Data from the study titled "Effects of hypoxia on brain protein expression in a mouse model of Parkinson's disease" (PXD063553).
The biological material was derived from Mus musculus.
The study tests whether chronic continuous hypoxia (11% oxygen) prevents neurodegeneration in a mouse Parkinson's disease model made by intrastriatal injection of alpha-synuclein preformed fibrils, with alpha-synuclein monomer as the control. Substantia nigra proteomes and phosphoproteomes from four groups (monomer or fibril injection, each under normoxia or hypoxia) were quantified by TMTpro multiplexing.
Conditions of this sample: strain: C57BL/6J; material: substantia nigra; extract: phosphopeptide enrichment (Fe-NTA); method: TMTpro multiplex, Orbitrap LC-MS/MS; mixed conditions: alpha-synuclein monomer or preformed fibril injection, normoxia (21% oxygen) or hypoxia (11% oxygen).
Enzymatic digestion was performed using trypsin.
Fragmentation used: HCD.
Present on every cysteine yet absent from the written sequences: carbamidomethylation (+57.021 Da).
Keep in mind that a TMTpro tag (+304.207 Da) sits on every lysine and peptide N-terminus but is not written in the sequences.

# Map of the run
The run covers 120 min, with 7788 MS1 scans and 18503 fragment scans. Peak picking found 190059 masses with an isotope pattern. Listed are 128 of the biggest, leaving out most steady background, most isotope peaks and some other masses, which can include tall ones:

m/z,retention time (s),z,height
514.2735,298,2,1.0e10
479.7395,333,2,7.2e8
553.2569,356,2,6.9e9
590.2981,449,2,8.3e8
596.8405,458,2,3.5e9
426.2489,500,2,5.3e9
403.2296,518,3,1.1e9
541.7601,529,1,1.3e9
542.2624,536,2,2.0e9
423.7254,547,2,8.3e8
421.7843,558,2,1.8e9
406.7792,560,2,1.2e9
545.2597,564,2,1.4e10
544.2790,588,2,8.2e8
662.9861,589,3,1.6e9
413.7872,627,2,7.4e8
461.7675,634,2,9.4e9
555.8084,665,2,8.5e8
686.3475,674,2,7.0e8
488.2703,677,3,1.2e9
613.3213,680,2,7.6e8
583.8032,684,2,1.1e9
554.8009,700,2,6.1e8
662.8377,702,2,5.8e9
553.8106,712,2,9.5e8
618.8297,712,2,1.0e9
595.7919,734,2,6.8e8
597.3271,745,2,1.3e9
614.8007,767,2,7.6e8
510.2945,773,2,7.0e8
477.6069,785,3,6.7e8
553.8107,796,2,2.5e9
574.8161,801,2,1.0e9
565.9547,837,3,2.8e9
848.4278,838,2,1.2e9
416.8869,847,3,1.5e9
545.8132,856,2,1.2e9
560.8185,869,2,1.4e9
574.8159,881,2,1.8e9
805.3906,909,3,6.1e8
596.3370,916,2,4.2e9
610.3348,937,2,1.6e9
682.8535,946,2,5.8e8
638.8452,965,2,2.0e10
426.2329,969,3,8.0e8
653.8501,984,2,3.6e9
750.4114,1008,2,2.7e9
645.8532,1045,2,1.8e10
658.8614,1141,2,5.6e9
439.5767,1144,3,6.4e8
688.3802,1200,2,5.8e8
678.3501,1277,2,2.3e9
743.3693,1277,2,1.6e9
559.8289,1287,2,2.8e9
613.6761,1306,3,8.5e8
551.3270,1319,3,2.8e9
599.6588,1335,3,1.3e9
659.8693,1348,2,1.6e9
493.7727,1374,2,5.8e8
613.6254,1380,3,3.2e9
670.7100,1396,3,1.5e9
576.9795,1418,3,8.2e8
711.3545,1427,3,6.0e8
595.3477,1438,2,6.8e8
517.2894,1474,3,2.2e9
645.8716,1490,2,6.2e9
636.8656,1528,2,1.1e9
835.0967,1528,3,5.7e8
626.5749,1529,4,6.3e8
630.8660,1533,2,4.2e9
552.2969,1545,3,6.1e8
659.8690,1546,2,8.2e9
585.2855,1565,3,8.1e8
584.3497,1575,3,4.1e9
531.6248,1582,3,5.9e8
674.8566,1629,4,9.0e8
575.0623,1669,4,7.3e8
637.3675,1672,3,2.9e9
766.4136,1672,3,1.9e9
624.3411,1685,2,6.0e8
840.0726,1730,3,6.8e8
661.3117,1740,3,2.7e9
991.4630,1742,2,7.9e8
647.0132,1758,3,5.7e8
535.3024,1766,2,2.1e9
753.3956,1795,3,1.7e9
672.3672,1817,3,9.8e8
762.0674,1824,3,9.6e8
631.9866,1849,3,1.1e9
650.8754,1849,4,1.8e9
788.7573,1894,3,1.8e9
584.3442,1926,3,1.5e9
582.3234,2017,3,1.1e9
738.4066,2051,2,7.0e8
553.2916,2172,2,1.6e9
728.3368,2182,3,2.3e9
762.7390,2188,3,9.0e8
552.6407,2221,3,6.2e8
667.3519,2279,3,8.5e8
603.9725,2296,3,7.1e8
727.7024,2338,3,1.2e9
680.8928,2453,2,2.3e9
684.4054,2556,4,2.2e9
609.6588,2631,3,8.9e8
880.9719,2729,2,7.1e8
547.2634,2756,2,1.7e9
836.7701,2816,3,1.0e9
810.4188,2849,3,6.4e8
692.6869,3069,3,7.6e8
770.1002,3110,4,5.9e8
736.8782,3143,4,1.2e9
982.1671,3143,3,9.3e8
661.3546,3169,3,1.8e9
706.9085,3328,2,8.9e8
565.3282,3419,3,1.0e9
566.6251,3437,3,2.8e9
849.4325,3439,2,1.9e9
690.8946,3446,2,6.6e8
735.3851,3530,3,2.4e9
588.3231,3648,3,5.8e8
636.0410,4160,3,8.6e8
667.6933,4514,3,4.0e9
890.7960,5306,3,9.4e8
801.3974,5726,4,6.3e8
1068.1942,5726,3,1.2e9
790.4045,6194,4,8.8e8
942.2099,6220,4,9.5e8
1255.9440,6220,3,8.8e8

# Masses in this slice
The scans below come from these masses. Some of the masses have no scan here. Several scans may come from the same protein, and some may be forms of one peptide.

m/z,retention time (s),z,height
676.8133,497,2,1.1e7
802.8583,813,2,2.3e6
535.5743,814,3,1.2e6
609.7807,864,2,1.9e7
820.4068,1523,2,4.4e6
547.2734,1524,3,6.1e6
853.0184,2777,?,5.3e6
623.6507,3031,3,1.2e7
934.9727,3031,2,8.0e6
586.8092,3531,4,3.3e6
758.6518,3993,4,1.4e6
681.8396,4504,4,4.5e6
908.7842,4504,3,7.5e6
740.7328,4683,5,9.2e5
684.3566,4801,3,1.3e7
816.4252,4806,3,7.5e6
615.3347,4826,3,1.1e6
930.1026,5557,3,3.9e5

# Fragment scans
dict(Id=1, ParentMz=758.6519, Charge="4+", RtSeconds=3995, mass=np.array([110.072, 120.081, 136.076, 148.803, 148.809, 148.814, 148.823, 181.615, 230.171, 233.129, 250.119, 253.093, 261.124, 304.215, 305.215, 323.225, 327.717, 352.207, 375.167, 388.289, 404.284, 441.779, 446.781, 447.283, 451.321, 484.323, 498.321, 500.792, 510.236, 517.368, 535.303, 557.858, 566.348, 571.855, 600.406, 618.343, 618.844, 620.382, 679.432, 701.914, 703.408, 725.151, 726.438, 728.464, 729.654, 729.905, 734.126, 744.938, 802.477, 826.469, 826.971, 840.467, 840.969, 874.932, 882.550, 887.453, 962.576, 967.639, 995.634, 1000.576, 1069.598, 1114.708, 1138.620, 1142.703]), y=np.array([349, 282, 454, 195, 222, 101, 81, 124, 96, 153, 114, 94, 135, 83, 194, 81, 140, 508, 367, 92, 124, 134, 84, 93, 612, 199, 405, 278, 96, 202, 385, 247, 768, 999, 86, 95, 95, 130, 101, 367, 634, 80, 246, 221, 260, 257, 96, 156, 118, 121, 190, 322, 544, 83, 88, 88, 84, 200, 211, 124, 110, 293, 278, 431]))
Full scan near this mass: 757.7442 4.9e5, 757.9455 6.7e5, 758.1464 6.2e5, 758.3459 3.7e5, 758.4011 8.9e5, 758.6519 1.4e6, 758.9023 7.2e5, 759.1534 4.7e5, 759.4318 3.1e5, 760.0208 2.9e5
Likeliest peptide: RPVPAGLFPYNYPSS(+79.97)PTVHDK selected as M+1 - 0.95
Protein: Pleckstrin homology domain-containing family A member 6 (Plekha6, Q7TQG1)
Marked peaks: {"immonium H": 110.072, "immonium F": 120.081, "immonium Y": 136.076, "int(PY-CO)": 233.129, "int(HD)": 253.093, "int(PY)": 261.124, "cleaved tag": 305.215, "y3++": 352.207, "int(PYN)": 375.167, "b6++": 441.779, "y1+": 451.321, "b7++": 498.321, "y6++": 500.792, "y7-H3PO4++": 535.303, "y2+": 566.348, "b8++": 571.855, "b9++": 620.382, "b10++": 701.914, "y3+": 703.408, "y4+": 802.477, "b12++": 840.467, "b12++ isotope": 840.969, "b6+": 882.550, "a7+": 967.639, "b7+": 995.634, "y6+": 1000.576, "y7-H3PO4+": 1069.598, "a8+": 1114.708, "b8+": 1142.703}

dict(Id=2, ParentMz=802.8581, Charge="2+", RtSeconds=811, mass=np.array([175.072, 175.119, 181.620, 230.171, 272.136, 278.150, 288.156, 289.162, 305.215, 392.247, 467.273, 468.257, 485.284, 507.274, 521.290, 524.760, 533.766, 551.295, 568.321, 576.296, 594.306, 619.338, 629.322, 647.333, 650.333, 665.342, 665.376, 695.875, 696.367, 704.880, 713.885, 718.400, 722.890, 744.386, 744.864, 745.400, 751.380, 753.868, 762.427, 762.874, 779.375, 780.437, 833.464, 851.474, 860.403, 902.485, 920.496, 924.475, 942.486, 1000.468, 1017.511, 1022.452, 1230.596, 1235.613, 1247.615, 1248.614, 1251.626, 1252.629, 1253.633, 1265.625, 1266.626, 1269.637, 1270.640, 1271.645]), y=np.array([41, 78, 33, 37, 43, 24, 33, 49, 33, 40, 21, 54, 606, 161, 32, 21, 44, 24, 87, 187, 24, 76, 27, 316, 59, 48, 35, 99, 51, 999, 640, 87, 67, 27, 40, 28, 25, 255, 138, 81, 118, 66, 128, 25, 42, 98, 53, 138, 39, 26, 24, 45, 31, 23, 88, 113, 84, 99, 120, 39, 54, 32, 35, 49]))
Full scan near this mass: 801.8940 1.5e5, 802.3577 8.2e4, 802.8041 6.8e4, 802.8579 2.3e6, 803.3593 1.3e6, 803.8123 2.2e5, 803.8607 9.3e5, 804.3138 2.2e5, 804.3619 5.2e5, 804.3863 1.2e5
Likeliest peptide: SDS(+79.97)APPT(+79.97)PVNR - 0.99
Protein: Ral GTPase-activating protein subunit beta (Ralgapb, Q8BQZ4)
Marked peaks: {"y1+": 175.119, "y2-NH3+": 272.136, "y2+": 289.162, "cleaved tag": 305.215, "b1+": 392.247, "y4-H2O+": 467.273, "y4-NH3+": 468.257, "y4+": 485.284, "b2+": 507.274, "y5-H3PO4+": 568.321, "b3-H3PO4+": 576.296, "b4-H3PO4+": 647.333, "y6-H3PO4+": 665.376, "b5-H3PO4+": 744.386, "prec-H3PO4++": 753.868, "y7-H3PO4+": 762.427, "y8-H3PO4+": 833.464, "y7+": 860.403, "y9-H3PO4+": 1000.468, "b7-H3PO4+": 1022.452}

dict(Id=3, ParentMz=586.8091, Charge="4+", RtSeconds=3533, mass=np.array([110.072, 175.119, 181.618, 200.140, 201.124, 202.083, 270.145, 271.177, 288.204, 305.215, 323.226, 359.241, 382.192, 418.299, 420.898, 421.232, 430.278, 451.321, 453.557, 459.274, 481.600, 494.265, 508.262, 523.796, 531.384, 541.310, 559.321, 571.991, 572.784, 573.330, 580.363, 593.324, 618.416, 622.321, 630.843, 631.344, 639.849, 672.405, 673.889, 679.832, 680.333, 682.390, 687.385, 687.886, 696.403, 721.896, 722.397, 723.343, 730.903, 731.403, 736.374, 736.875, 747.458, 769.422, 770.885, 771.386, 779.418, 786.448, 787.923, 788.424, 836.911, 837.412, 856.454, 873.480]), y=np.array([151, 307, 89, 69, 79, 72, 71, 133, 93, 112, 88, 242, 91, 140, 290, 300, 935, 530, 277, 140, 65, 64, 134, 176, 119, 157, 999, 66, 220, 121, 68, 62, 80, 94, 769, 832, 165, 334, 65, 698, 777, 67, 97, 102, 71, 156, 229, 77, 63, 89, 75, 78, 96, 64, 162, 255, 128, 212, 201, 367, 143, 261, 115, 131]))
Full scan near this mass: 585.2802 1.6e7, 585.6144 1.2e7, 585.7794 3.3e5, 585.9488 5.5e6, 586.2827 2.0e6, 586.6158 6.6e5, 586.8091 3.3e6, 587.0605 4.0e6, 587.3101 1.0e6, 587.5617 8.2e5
Likeliest peptide: HRS(+79.97)IHEVDISNLEAALR - 0.99
Protein: Pleckstrin homology domain-containing family A member 6 (Plekha6, Q7TQG1)
Marked peaks: {"immonium H": 110.072, "y1+": 175.119, "int(IS)": 201.124, "int(SN)": 202.083, "y2-NH3+": 271.177, "y2+": 288.204, "cleaved tag": 305.215, "y3+": 359.241, "b6+++": 382.192, "y4+": 430.278, "b8+++": 453.557, "b5-H3PO4++": 459.274, "b5++": 508.262, "b6-H3PO4++": 523.796, "y5-H2O+": 541.310, "y5+": 559.321, "b6++": 572.784, "b7-H3PO4++": 573.330, "b2-H2O+": 580.363, "b7++": 622.321, "b8-H3PO4++": 630.843, "b8-H3PO4++ isotope": 631.344, "y6+": 672.405, "b8++": 679.832, "b8++ isotope": 680.333, "b9-H3PO4++": 687.385, "b9-H3PO4++ isotope": 687.886, "b10-H3PO4++": 730.903, "b10-H3PO4++ isotope": 731.403, "b9++": 736.374, "b9++ isotope": 736.875, "y7-NH3+": 769.422, "b10-H2O++": 770.885, "b10-H2O++ isotope": 771.386, "y7+": 786.448, "b11-H3PO4++": 787.923, "b11-H3PO4++ isotope": 788.424, "b11++": 836.911, "b11++ isotope": 837.412, "y8-NH3+": 856.454, "y8+": 873.480}

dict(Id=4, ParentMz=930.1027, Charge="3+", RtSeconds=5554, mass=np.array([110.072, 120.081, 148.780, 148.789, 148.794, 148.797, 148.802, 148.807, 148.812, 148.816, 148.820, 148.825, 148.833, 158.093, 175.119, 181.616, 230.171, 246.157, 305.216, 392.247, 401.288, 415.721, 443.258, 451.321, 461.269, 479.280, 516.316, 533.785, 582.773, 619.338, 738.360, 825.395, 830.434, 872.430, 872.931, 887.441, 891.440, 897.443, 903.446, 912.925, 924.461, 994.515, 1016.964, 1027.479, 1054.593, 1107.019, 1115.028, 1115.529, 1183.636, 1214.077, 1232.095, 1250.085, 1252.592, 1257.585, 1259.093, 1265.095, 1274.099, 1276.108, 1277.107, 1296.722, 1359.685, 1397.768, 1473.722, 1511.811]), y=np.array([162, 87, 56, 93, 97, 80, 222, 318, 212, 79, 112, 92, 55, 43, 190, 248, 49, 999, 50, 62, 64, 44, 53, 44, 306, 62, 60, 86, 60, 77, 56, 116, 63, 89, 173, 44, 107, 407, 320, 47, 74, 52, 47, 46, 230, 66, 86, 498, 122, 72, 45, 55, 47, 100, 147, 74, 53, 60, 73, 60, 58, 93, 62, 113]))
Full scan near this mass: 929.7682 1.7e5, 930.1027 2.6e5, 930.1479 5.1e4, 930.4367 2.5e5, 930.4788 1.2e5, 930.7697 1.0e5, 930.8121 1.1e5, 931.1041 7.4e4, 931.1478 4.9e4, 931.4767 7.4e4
Likeliest peptide: SS(+79.97)PCLDRDNSSFLVSFMVDAR selected as M+1 - 0.95
Protein: Ankyrin 2, brain (Ank2, A0A1D5RLB2)
Marked peaks: {"immonium F": 120.081, "y1-NH3+": 158.093, "y1+": 175.119, "y2+": 246.157, "cleaved tag": 305.216, "b1+": 392.247, "b2-H3PO4+": 461.269, "y6+": 738.360, "y7+": 825.395, "y15++": 872.430, "y15++ isotope": 872.931, "y8+": 924.461, "b15-NH3++": 1016.964, "y19++": 1115.028, "b17-H3PO4++": 1115.529}

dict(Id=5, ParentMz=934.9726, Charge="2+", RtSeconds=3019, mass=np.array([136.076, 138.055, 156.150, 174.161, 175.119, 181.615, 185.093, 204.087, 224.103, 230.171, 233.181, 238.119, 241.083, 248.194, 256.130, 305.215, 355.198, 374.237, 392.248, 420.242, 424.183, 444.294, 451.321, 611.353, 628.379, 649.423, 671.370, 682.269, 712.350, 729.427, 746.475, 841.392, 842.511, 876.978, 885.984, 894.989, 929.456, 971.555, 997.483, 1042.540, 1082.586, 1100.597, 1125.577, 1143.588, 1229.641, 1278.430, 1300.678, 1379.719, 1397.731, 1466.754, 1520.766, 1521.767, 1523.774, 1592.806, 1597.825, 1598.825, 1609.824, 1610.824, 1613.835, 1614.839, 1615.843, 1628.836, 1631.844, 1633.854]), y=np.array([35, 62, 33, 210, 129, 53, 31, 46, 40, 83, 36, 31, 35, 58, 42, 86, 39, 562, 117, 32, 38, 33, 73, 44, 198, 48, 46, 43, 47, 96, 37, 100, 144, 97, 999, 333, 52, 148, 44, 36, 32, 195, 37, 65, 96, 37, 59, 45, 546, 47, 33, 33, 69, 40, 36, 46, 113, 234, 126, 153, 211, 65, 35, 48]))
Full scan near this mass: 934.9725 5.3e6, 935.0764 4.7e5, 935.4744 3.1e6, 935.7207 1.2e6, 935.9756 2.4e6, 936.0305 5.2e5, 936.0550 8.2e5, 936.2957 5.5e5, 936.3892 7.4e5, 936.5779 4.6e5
Likeliest peptide: S(+79.97)PAEEELTPSAVVR - 0.99
Protein: Pleckstrin homology domain-containing family A member 6 (Plekha6, Q7TQG1)
Marked peaks: {"y1+": 175.119, "int(PS)": 185.093, "int(PSA-H2O)": 238.119, "int(PSA)": 256.130, "cleaved tag": 305.215, "int(PSAV)": 355.198, "y4+": 444.294, "y6-NH3+": 611.353, "y6+": 628.379, "b4-H3PO4+": 671.370, "y7+": 729.427, "y8+": 842.511, "prec-H3PO4++": 885.984, "b6-H3PO4+": 929.456, "y9+": 971.555, "b7-H3PO4+": 1042.540, "y10-H2O+": 1082.586, "y10+": 1100.597, "b8-H3PO4+": 1143.588, "y11+": 1229.641, "y12+": 1300.678, "y13-H2O+": 1379.719, "y13+": 1397.731}

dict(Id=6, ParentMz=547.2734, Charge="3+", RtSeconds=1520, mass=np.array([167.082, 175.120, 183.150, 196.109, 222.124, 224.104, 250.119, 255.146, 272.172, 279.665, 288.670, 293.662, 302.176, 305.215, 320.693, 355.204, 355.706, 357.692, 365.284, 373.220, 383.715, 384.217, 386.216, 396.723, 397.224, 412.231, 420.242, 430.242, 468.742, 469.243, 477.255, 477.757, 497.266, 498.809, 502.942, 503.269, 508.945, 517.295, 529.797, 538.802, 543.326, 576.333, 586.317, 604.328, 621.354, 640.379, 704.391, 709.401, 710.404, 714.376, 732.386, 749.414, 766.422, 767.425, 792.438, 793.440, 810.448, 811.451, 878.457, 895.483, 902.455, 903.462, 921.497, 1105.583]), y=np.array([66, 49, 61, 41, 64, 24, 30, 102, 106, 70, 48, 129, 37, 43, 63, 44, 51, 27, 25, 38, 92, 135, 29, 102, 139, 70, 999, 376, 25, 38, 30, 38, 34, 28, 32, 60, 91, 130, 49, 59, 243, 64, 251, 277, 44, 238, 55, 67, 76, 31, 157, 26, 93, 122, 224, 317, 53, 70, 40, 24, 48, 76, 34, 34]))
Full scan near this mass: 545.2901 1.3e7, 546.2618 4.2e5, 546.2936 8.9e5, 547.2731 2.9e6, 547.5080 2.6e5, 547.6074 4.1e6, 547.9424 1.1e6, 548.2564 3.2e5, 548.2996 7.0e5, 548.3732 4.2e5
Likeliest peptide: DPSQTS(+79.97)PLGTPR - 0.98
Protein: Pleckstrin homology domain-containing family A member 6 (Plekha6, Q7TQG1)
Marked peaks: {"y1+": 175.120, "y2-NH3+": 255.146, "y2+": 272.172, "cleaved tag": 305.215, "y6++": 320.693, "y3+": 373.220, "y4-H2O+": 412.231, "b1+": 420.242, "y4+": 430.242, "b2+": 517.295, "y5+": 543.326, "a3+": 576.333, "b3-H2O+": 586.317, "b3+": 604.328, "y6+": 640.379, "a4+": 704.391, "y7-H3PO4+": 709.401, "b4-H2O+": 714.376, "b4+": 732.386, "y8-H3PO4+": 810.448, "b6-H3PO4+": 902.455}

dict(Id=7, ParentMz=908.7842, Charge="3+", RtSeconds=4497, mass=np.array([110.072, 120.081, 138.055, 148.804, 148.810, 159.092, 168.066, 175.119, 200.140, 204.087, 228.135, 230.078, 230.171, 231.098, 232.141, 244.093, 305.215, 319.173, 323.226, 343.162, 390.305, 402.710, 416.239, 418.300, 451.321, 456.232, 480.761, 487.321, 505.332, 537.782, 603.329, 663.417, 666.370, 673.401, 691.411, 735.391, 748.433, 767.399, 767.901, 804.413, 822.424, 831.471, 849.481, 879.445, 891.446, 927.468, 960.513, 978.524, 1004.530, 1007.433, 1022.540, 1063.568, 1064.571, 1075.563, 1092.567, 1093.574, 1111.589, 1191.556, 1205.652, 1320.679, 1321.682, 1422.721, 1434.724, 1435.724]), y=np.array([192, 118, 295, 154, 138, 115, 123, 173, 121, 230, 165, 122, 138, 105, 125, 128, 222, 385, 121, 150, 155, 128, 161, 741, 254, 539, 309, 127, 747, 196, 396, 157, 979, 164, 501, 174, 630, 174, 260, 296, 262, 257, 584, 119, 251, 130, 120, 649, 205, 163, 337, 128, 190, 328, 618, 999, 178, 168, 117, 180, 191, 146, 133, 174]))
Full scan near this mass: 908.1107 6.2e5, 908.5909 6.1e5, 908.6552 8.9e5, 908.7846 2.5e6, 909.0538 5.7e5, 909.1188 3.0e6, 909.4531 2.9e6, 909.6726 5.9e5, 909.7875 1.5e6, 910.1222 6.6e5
Likeliest peptide: LSWGTENLDNVALSSS(+79.97)PIHSGR - 0.98
Protein: Ankyrin 2, brain (Ank2, A0A1D5RLB2)
Marked peaks: {"immonium H": 110.072, "immonium W": 159.092, "y1+": 175.119, "int(NL-CO)": 200.140, "int(NL)": 228.135, "int(DN)": 230.078, "int(TE)": 231.098, "y2+": 232.141, "int(EN)": 244.093, "cleaved tag": 305.215, "y3+": 319.173, "int(NLD)": 343.162, "a1+": 390.305, "b1+": 418.300, "y4+": 456.232, "b2-H2O+": 487.321, "b2+": 505.332, "a3+": 663.417, "y6+": 666.370, "b3-H2O+": 673.401, "b3+": 691.411, "y7-H3PO4+": 735.391, "b4+": 748.433, "y15-H3PO4++": 767.901, "y8-H3PO4+": 822.424, "b5-H2O+": 831.471, "b5+": 849.481, "b6-H2O+": 960.513, "b6+": 978.524, "y9+": 1007.433, "y10-H3PO4+": 1022.540, "a7+": 1064.571, "b7+": 1092.567, "y11-H3PO4+": 1093.574, "y11+": 1191.556, "b8+": 1205.652, "b9+": 1320.679, "b9+ isotope": 1321.682, "b10+": 1434.724, "b10+ isotope": 1435.724}

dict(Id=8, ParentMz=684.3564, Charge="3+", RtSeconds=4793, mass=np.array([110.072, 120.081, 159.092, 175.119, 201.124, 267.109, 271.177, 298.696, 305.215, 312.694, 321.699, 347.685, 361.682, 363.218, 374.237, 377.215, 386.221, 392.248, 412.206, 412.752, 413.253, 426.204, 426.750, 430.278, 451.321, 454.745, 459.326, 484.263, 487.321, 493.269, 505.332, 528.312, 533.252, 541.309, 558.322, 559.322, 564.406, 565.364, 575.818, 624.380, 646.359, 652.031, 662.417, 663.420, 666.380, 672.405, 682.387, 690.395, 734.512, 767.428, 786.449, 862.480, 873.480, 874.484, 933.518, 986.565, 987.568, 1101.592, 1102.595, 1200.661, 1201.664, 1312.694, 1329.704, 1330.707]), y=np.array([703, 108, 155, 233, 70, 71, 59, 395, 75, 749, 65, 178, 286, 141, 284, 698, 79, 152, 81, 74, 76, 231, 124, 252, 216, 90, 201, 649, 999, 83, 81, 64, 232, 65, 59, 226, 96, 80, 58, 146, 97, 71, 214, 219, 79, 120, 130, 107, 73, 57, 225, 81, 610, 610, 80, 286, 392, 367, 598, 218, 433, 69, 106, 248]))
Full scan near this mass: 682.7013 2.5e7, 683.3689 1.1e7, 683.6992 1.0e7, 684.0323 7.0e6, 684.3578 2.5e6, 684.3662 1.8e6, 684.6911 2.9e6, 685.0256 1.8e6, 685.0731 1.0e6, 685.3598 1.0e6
Relative to scan 3, this peptide measures about 293.16 Da lighter. Recurring here: scan 3's y1+, y4+, y5+, y6+, y7+ and y8+. Moved by the same mass, divided by the ion's charge: that scan's b5++ to 361.682 (b3++ here), b6++ to 426.204 (b4++ here), b8++ to 533.252 (b6++ here).
Likeliest peptide: S(+79.97)IHEVDISNLEAALR - 0.99
Protein: Pleckstrin homology domain-containing family A member 6 (Plekha6, Q7TQG1)
Marked peaks: {"immonium H": 110.072, "y1+": 175.119, "int(IS)": 201.124, "int(HE)": 267.109, "y2-NH3+": 271.177, "cleaved tag": 305.215, "b3-H3PO4++": 312.694, "b3++": 361.682, "b4-H3PO4++": 377.215, "y4-NH3+": 413.253, "b4++": 426.204, "b5-H3PO4++": 426.750, "y4+": 430.278, "b6-H3PO4++": 484.263, "b2-H3PO4+": 487.321, "b6++": 533.252, "y5-H2O+": 541.309, "y5+": 559.322, "b3-H3PO4+": 624.380, "y6+": 672.405, "y7+": 786.449, "y8+": 873.480, "y8+ isotope": 874.484, "y9+": 986.565, "y10+": 1101.592, "y11+": 1200.661, "y12+": 1329.704}

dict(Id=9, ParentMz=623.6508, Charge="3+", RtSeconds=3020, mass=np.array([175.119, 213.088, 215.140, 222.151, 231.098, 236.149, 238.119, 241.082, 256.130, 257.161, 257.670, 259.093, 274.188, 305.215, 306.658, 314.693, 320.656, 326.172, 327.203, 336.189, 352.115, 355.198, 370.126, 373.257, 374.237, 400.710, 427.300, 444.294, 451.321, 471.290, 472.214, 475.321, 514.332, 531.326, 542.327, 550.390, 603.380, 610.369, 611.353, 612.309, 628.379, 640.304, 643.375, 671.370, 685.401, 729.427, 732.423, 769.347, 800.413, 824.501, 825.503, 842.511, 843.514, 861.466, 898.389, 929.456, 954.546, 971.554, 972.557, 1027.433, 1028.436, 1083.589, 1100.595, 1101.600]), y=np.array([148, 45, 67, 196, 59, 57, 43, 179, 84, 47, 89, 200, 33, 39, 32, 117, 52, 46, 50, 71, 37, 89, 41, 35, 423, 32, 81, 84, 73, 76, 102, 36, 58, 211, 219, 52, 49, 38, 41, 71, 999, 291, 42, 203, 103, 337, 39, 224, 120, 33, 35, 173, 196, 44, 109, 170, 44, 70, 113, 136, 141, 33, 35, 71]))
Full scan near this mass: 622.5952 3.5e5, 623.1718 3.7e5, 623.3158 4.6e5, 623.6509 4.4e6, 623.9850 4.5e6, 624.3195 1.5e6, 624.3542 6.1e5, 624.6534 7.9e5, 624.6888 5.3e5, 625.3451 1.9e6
The same neutral mass as scan 5, in a different charge state and at about the same time. The peaks in common include scan 5's y1+, y4+, y6+, y7+, y8+, y9+ and y10+.
Likeliest peptide: S(+79.97)PAEEELTPSAVVR - 0.99
Protein: Pleckstrin homology domain-containing family A member 6 (Plekha6, Q7TQG1)
Marked peaks: {"y1+": 175.119, "int(LT)": 215.140, "int(EE-CO)": 231.098, "int(PSA-H2O)": 238.119, "int(EE-H2O)": 241.082, "int(PSA)": 256.130, "y2-NH3+": 257.161, "int(EE)": 259.093, "y2+": 274.188, "cleaved tag": 305.215, "y6++": 314.693, "int(PSAV)": 355.198, "y3+": 373.257, "y4+": 444.294, "b2-H3PO4+": 471.290, "b1+": 472.214, "y5+": 531.326, "b3-H3PO4+": 542.327, "y6-H2O+": 610.369, "y6-NH3+": 611.353, "a3+": 612.309, "y6+": 628.379, "b3+": 640.304, "b4-H3PO4+": 671.370, "y7+": 729.427, "b4+": 769.347, "b5-H3PO4+": 800.413, "y8-H2O+": 824.501, "y8-H2O+ isotope": 825.503, "y8+": 842.511, "b5+": 898.389, "b6-H3PO4+": 929.456, "y9+": 971.554, "b6+": 1027.433, "b6+ isotope": 1028.436, "y10+": 1100.595}

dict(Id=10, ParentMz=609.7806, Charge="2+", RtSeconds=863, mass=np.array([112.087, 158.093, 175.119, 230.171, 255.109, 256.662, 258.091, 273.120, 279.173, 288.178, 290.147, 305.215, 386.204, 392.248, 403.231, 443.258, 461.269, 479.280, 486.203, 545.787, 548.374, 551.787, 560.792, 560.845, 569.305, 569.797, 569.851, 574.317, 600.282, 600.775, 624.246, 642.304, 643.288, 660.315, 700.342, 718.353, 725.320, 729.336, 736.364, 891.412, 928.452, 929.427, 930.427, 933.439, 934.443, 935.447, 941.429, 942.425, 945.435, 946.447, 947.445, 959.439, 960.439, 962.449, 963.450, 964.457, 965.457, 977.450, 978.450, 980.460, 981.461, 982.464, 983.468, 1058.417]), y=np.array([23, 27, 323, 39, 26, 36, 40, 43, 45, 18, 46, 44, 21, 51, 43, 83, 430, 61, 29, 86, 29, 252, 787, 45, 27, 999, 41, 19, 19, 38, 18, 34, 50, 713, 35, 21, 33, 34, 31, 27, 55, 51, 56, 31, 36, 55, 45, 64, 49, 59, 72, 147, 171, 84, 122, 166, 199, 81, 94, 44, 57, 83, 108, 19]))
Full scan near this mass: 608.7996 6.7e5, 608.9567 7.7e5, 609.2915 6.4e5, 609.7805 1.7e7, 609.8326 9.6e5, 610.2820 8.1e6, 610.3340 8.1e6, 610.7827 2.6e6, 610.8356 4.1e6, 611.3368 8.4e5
Likeliest peptide: SS(+79.97)PCLDR - 0.99
Protein: Ankyrin 2, brain (Ank2, A0A1D5RLB2)
Marked peaks: {"immonium R-NH3": 112.087, "y1-NH3+": 158.093, "y1+": 175.119, "int(PC)": 258.091, "y2-NH3+": 273.120, "y2+": 290.147, "cleaved tag": 305.215, "y3-NH3+": 386.204, "b1+": 392.248, "y3+": 403.231, "b2-H3PO4+": 461.269, "int(PCLD)": 486.203, "prec-H3PO4++": 560.792, "prec-H2O++": 600.775, "y5-H2O+": 642.304, "y5-NH3+": 643.288, "y5+": 660.315, "b4-H3PO4+": 718.353, "y6-H3PO4+": 729.336}

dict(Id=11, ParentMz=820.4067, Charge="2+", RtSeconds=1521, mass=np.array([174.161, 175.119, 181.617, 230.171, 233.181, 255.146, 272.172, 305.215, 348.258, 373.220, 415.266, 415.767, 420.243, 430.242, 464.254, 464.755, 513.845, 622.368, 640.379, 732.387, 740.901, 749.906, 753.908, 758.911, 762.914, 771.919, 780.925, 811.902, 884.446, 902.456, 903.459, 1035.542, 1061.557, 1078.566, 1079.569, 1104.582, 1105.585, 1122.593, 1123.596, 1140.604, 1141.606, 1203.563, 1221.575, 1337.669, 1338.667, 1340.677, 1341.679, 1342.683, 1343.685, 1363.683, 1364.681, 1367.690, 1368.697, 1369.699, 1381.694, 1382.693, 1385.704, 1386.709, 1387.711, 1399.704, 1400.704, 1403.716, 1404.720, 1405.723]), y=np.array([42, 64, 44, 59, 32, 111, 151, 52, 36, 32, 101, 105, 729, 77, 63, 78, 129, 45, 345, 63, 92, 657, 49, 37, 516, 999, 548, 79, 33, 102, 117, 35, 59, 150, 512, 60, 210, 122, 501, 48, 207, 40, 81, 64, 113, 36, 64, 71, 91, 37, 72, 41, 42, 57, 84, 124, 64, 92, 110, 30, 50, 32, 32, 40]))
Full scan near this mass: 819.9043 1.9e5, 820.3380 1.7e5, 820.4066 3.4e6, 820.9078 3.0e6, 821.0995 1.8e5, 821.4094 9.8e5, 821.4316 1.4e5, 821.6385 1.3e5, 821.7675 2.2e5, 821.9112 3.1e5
The same neutral mass as scan 6, at another charge and at about the same time. Recurring here: that scan's b1+, b4+, y1+, y2+, y3+, y4+ and y6+.
Likeliest peptide: DPSQTS(+79.97)PLGTPR - 0.85; DPSQT(+79.97)SPLGTPR - 0.15
Protein: Pleckstrin homology domain-containing family A member 6 (Plekha6, Q7TQG1)
Marked peaks (best match): {"y1+": 175.119, "y2-NH3+": 255.146, "y2+": 272.172, "cleaved tag": 305.215, "y3+": 373.220, "b1+": 420.243, "y4+": 430.242, "y6-H2O+": 622.368, "y6+": 640.379, "b4+": 732.387, "b6-H3PO4+": 902.456, "b6-H3PO4+ isotope": 903.459, "y11-H3PO4+": 1122.593}

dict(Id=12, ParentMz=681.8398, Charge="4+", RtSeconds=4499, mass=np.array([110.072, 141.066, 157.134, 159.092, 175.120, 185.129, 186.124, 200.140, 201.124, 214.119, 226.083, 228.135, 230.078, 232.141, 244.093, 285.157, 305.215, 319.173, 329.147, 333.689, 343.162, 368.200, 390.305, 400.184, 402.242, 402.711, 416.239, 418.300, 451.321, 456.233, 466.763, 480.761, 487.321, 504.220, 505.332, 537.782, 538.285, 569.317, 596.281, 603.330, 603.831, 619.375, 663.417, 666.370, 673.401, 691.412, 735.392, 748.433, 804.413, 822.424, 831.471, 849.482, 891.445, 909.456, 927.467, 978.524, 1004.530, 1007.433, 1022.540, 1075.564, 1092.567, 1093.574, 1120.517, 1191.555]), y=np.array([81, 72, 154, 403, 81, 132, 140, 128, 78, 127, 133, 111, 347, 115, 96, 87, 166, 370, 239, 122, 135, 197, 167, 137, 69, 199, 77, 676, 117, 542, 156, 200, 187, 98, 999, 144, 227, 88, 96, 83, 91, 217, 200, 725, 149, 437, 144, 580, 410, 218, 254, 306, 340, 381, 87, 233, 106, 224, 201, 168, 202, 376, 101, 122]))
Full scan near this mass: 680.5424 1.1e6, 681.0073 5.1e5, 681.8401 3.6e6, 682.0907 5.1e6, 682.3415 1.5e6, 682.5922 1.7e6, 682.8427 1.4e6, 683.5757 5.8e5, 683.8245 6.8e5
The same neutral mass as scan 7, in a different charge state and at about the same time. Shared peaks include that scan's b7+, y1+, y2+, y3+, y4+, y6+, y9+ and y11+.
Likeliest peptide: LSWGTENLDNVALSSS(+79.97)PIHSGR - 0.99
Protein: Ankyrin 2, brain (Ank2, A0A1D5RLB2)
Marked peaks: {"immonium H": 110.072, "int(AL-CO)": 157.134, "immonium W": 159.092, "y1+": 175.120, "int(AL)": 185.129, "int(NV-CO)": 186.124, "int(NL-CO)": 200.140, "int(LS)": 201.124, "int(NV)": 214.119, "int(EN-H2O)": 226.083, "int(NL)": 228.135, "int(DN)": 230.078, "y2+": 232.141, "int(EN)": 244.093, "int(NVA)": 285.157, "cleaved tag": 305.215, "y3+": 319.173, "int(DNV)": 329.147, "y6++": 333.689, "int(NLD)": 343.162, "y7-H3PO4++": 368.200, "a1+": 390.305, "int(DNVA)": 400.184, "b1+": 418.300, "y4+": 456.233, "b2-H2O+": 487.321, "y9++": 504.220, "b2+": 505.332, "y5+": 569.317, "y11++": 596.281, "a3+": 663.417, "y6+": 666.370, "b3-H2O+": 673.401, "b3+": 691.412, "y7-H3PO4+": 735.392, "b4+": 748.433, "y8-H3PO4+": 822.424, "b5-H2O+": 831.471, "b5+": 849.482, "y9-H3PO4+": 909.456, "b6+": 978.524, "y9+": 1007.433, "y10-H3PO4+": 1022.540, "b7+": 1092.567, "y11-H3PO4+": 1093.574, "y10+": 1120.517, "y11+": 1191.555}

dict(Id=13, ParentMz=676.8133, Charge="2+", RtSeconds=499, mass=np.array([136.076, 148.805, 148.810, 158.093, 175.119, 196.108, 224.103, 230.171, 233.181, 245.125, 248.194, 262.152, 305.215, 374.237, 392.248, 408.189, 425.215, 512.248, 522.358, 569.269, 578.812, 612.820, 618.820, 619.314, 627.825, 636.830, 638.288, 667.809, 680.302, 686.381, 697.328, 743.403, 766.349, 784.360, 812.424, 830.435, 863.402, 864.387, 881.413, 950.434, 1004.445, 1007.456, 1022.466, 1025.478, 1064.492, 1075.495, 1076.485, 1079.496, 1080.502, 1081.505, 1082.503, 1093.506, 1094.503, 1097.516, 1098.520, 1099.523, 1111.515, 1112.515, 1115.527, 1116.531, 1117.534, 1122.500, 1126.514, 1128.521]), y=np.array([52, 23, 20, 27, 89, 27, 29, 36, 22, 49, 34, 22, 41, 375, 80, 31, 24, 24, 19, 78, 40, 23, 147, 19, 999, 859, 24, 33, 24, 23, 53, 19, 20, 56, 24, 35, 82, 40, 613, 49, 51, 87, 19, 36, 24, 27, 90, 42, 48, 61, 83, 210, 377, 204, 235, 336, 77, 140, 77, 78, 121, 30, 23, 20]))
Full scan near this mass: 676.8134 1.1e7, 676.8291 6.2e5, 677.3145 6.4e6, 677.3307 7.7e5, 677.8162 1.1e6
Likeliest peptide: S(+79.97)PSQGSYSR - 0.99
Protein: Pleckstrin homology domain-containing family A member 6 (Plekha6, Q7TQG1)
Marked peaks: {"immonium Y": 136.076, "y1-NH3+": 158.093, "y1+": 175.119, "y2-NH3+": 245.125, "y2+": 262.152, "cleaved tag": 305.215, "y3-NH3+": 408.189, "y3+": 425.215, "y4+": 512.248, "b2+": 569.269, "prec-H3PO4++": 627.825, "b3-H2O+": 638.288, "prec-H2O++": 667.809, "y6-NH3+": 680.302, "b4-H3PO4+": 686.381, "y6+": 697.328, "b5-H3PO4+": 743.403, "b4-H2O+": 766.349, "b4+": 784.360, "b6-H3PO4+": 830.435, "y8-H2O+": 863.402, "y8-NH3+": 864.387, "y8+": 881.413}

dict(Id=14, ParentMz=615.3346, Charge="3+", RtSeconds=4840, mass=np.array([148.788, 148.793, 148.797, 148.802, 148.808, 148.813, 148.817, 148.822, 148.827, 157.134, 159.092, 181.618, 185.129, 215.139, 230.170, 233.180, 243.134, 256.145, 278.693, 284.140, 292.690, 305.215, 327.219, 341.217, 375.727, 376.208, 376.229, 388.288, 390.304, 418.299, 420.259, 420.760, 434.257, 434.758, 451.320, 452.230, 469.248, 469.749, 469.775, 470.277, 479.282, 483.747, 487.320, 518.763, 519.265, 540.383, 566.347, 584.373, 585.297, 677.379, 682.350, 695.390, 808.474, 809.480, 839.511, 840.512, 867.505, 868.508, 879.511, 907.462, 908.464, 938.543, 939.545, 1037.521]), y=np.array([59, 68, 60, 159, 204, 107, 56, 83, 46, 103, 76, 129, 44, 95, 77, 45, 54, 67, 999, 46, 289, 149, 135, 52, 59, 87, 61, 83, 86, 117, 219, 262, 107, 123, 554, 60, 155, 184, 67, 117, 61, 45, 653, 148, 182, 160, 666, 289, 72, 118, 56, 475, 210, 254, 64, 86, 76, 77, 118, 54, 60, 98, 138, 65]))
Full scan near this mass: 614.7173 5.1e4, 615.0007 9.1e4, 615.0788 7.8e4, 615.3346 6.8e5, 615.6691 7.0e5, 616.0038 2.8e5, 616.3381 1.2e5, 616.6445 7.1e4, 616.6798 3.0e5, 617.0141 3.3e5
Likeliest peptide: IS(+79.97)PPWALEDK - 0.99
Protein: Pleckstrin homology domain-containing family A member 6 (Plekha6, Q7TQG1)
Marked peaks: {"immonium W": 159.092, "cleaved tag": 305.215, "a1+": 390.304, "b1+": 418.299, "y1+": 451.320, "int(PPWA)": 452.230, "b2-H3PO4+": 487.320, "y2+": 566.347, "b3-H3PO4+": 584.373, "b2+": 585.297, "y3-H2O+": 677.379, "b3+": 682.350, "y3+": 695.390, "y4+": 808.474, "b5-H3PO4+": 867.505, "b5-H3PO4+ isotope": 868.508, "y5+": 879.511, "b6-H3PO4+": 938.543}

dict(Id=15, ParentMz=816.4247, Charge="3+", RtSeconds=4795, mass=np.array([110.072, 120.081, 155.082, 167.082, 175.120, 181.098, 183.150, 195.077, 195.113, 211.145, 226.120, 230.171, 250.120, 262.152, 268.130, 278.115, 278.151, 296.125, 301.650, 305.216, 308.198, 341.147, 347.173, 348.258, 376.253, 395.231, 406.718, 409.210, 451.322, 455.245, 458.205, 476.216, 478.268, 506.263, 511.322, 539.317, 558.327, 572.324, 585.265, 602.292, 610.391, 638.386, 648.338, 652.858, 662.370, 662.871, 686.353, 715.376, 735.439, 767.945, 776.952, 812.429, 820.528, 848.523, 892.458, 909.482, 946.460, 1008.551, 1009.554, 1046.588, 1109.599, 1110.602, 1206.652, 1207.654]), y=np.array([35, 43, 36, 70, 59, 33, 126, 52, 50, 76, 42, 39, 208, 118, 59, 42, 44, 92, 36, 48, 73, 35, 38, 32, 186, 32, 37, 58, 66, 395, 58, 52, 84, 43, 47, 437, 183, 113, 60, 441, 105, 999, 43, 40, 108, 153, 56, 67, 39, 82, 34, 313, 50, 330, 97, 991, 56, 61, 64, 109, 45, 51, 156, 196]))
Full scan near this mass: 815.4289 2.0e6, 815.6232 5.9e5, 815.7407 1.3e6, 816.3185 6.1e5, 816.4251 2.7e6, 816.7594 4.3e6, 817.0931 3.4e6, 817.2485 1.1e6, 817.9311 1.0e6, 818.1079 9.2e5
Likeliest peptide: AYVPLES(+79.97)PPTVPPLPNESR - 0.99
Protein: Pleckstrin homology domain-containing family A member 6 (Plekha6, Q7TQG1)
Marked peaks: {"y1+": 175.120, "int(PL-CO)": 183.150, "int(PP)": 195.113, "int(PL)": 211.145, "y2+": 262.152, "y5++": 301.650, "cleaved tag": 305.216, "int(PPL)": 308.198, "int(PNE)": 341.147, "a1+": 348.258, "b1+": 376.253, "int(PPTV)": 395.231, "y7++": 406.718, "y8++": 455.245, "a2+": 511.322, "b2+": 539.317, "y5-NH3+": 585.265, "y5+": 602.292, "a3+": 610.391, "b3+": 638.386, "int(PPLPNE)": 648.338, "y6+": 715.376, "b4+": 735.439, "y7+": 812.429, "a5+": 820.528, "b5+": 848.523, "y8-NH3+": 892.458, "y8+": 909.482, "y17-NH3++": 946.460, "y9+": 1008.551, "y9+ isotope": 1009.554, "b7-H3PO4+": 1046.588, "y10+": 1109.599, "y10+ isotope": 1110.602, "y11+": 1206.652, "y11+ isotope": 1207.654}

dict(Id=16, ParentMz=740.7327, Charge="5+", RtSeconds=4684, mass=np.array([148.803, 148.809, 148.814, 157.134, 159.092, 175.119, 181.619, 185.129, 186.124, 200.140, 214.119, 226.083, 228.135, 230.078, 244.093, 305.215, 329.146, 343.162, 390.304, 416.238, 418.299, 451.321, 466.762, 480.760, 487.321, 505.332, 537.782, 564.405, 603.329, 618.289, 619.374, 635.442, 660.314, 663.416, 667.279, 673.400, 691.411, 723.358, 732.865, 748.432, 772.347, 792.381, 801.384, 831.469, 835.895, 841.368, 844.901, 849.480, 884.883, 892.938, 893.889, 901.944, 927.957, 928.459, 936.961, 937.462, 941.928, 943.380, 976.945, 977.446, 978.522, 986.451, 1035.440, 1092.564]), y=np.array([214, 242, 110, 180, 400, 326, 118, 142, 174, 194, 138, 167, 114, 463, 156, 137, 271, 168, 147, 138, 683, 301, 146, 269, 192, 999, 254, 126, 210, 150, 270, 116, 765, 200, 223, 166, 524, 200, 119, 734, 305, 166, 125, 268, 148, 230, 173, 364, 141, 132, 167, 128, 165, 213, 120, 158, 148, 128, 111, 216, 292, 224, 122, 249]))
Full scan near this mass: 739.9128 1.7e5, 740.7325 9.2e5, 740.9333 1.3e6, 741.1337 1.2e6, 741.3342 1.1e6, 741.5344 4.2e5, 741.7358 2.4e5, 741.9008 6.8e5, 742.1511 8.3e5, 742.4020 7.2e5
Likeliest peptide: LSWGTENLDNVALSSS(+79.97)PIHSGRS(+79.97)S(+79.97)PCLDR - 0.30; LSWGTENLDNVALSSS(+79.97)PIHS(+79.97)GRSS(+79.97)PCLDR - 0.30; LSWGTENLDNVALS(+79.97)SSPIHSGRS(+79.97)S(+79.97)PCLDR - 0.05; LSWGTENLDNVALSSS(+79.97)PIHS(+79.97)GRS(+79.97)SPCLDR - 0.05
Protein: Ankyrin 2, brain (Ank2, A0A1D5RLB2), if the peptide is right
Marked peaks (best match): {"int(AL-CO)": 157.134, "immonium W": 159.092, "y1+": 175.119, "int(AL)": 185.129, "int(NV-CO)": 186.124, "int(NL-CO)": 200.140, "int(NV)": 214.119, "int(EN-H2O)": 226.083, "int(NL)": 228.135, "int(DN)": 230.078, "int(EN)": 244.093, "cleaved tag": 305.215, "int(DNV)": 329.146, "int(NLD)": 343.162, "a1+": 390.304, "b1+": 418.299, "b2-H2O+": 487.321, "b2+": 505.332, "y5+": 660.314, "a3+": 663.416, "y11-H3PO4++": 667.279, "b3-H2O+": 673.400, "b3+": 691.411, "b4+": 748.432, "y13-H3PO4++": 772.347, "b5-H2O+": 831.469, "b5+": 849.480, "b6+": 978.522, "b7+": 1092.564}

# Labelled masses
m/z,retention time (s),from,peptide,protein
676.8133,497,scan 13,S(+79.97)PSQGSYSR,Plekha6
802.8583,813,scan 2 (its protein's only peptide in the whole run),SDS(+79.97)APPT(+79.97)PVNR,Ralgapb (rests on one peptide)
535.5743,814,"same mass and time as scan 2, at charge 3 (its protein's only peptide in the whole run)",SDS(+79.97)APPT(+79.97)PVNR,Ralgapb (rests on one peptide)
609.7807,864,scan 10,SS(+79.97)PCLDR,Ank2
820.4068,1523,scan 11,DPSQTS(+79.97)PLGTPR (site uncertain),Plekha6
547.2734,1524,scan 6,DPSQTS(+79.97)PLGTPR,Plekha6
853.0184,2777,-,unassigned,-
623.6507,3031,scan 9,S(+79.97)PAEEELTPSAVVR,Plekha6
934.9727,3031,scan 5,S(+79.97)PAEEELTPSAVVR,Plekha6
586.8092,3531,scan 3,HRS(+79.97)IHEVDISNLEAALR,Plekha6
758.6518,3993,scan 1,RPVPAGLFPYNYPSS(+79.97)PTVHDK selected as M+1,Plekha6
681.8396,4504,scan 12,LSWGTENLDNVALSSS(+79.97)PIHSGR,Ank2
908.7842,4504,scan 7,LSWGTENLDNVALSSS(+79.97)PIHSGR,Ank2
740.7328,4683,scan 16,LSWGTENLDNVALSSS(+79.97)PIHSGRS(+79.97)S(+79.97)PCLDR (only a guess),"Ank2, if the peptide is right"
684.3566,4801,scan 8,S(+79.97)IHEVDISNLEAALR,Plekha6
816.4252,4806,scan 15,AYVPLES(+79.97)PPTVPPLPNESR,Plekha6
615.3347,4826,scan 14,IS(+79.97)PPWALEDK,Plekha6
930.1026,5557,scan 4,SS(+79.97)PCLDRDNSSFLVSFMVDAR selected as M+1,Ank2

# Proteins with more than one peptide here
- Scans 1, 3, 5, 6, 8, 9, 11, 13, 14 and 15: 8 peptides of Pleckstrin homology domain-containing family A member 6 (Plekha6, Q7TQG1). These scans cover residues 383-392, 459-467, 516-536, 810-828, 859-870, 901-914 and 990-1006 of its 1173 residues.
- Scans 4, 7, 10 and 12: 3 peptides of Ankyrin 2, brain (Ank2, A0A1D5RLB2). These scans cover residues 15-57 of its 121 residues. Scan 16 may belong here too.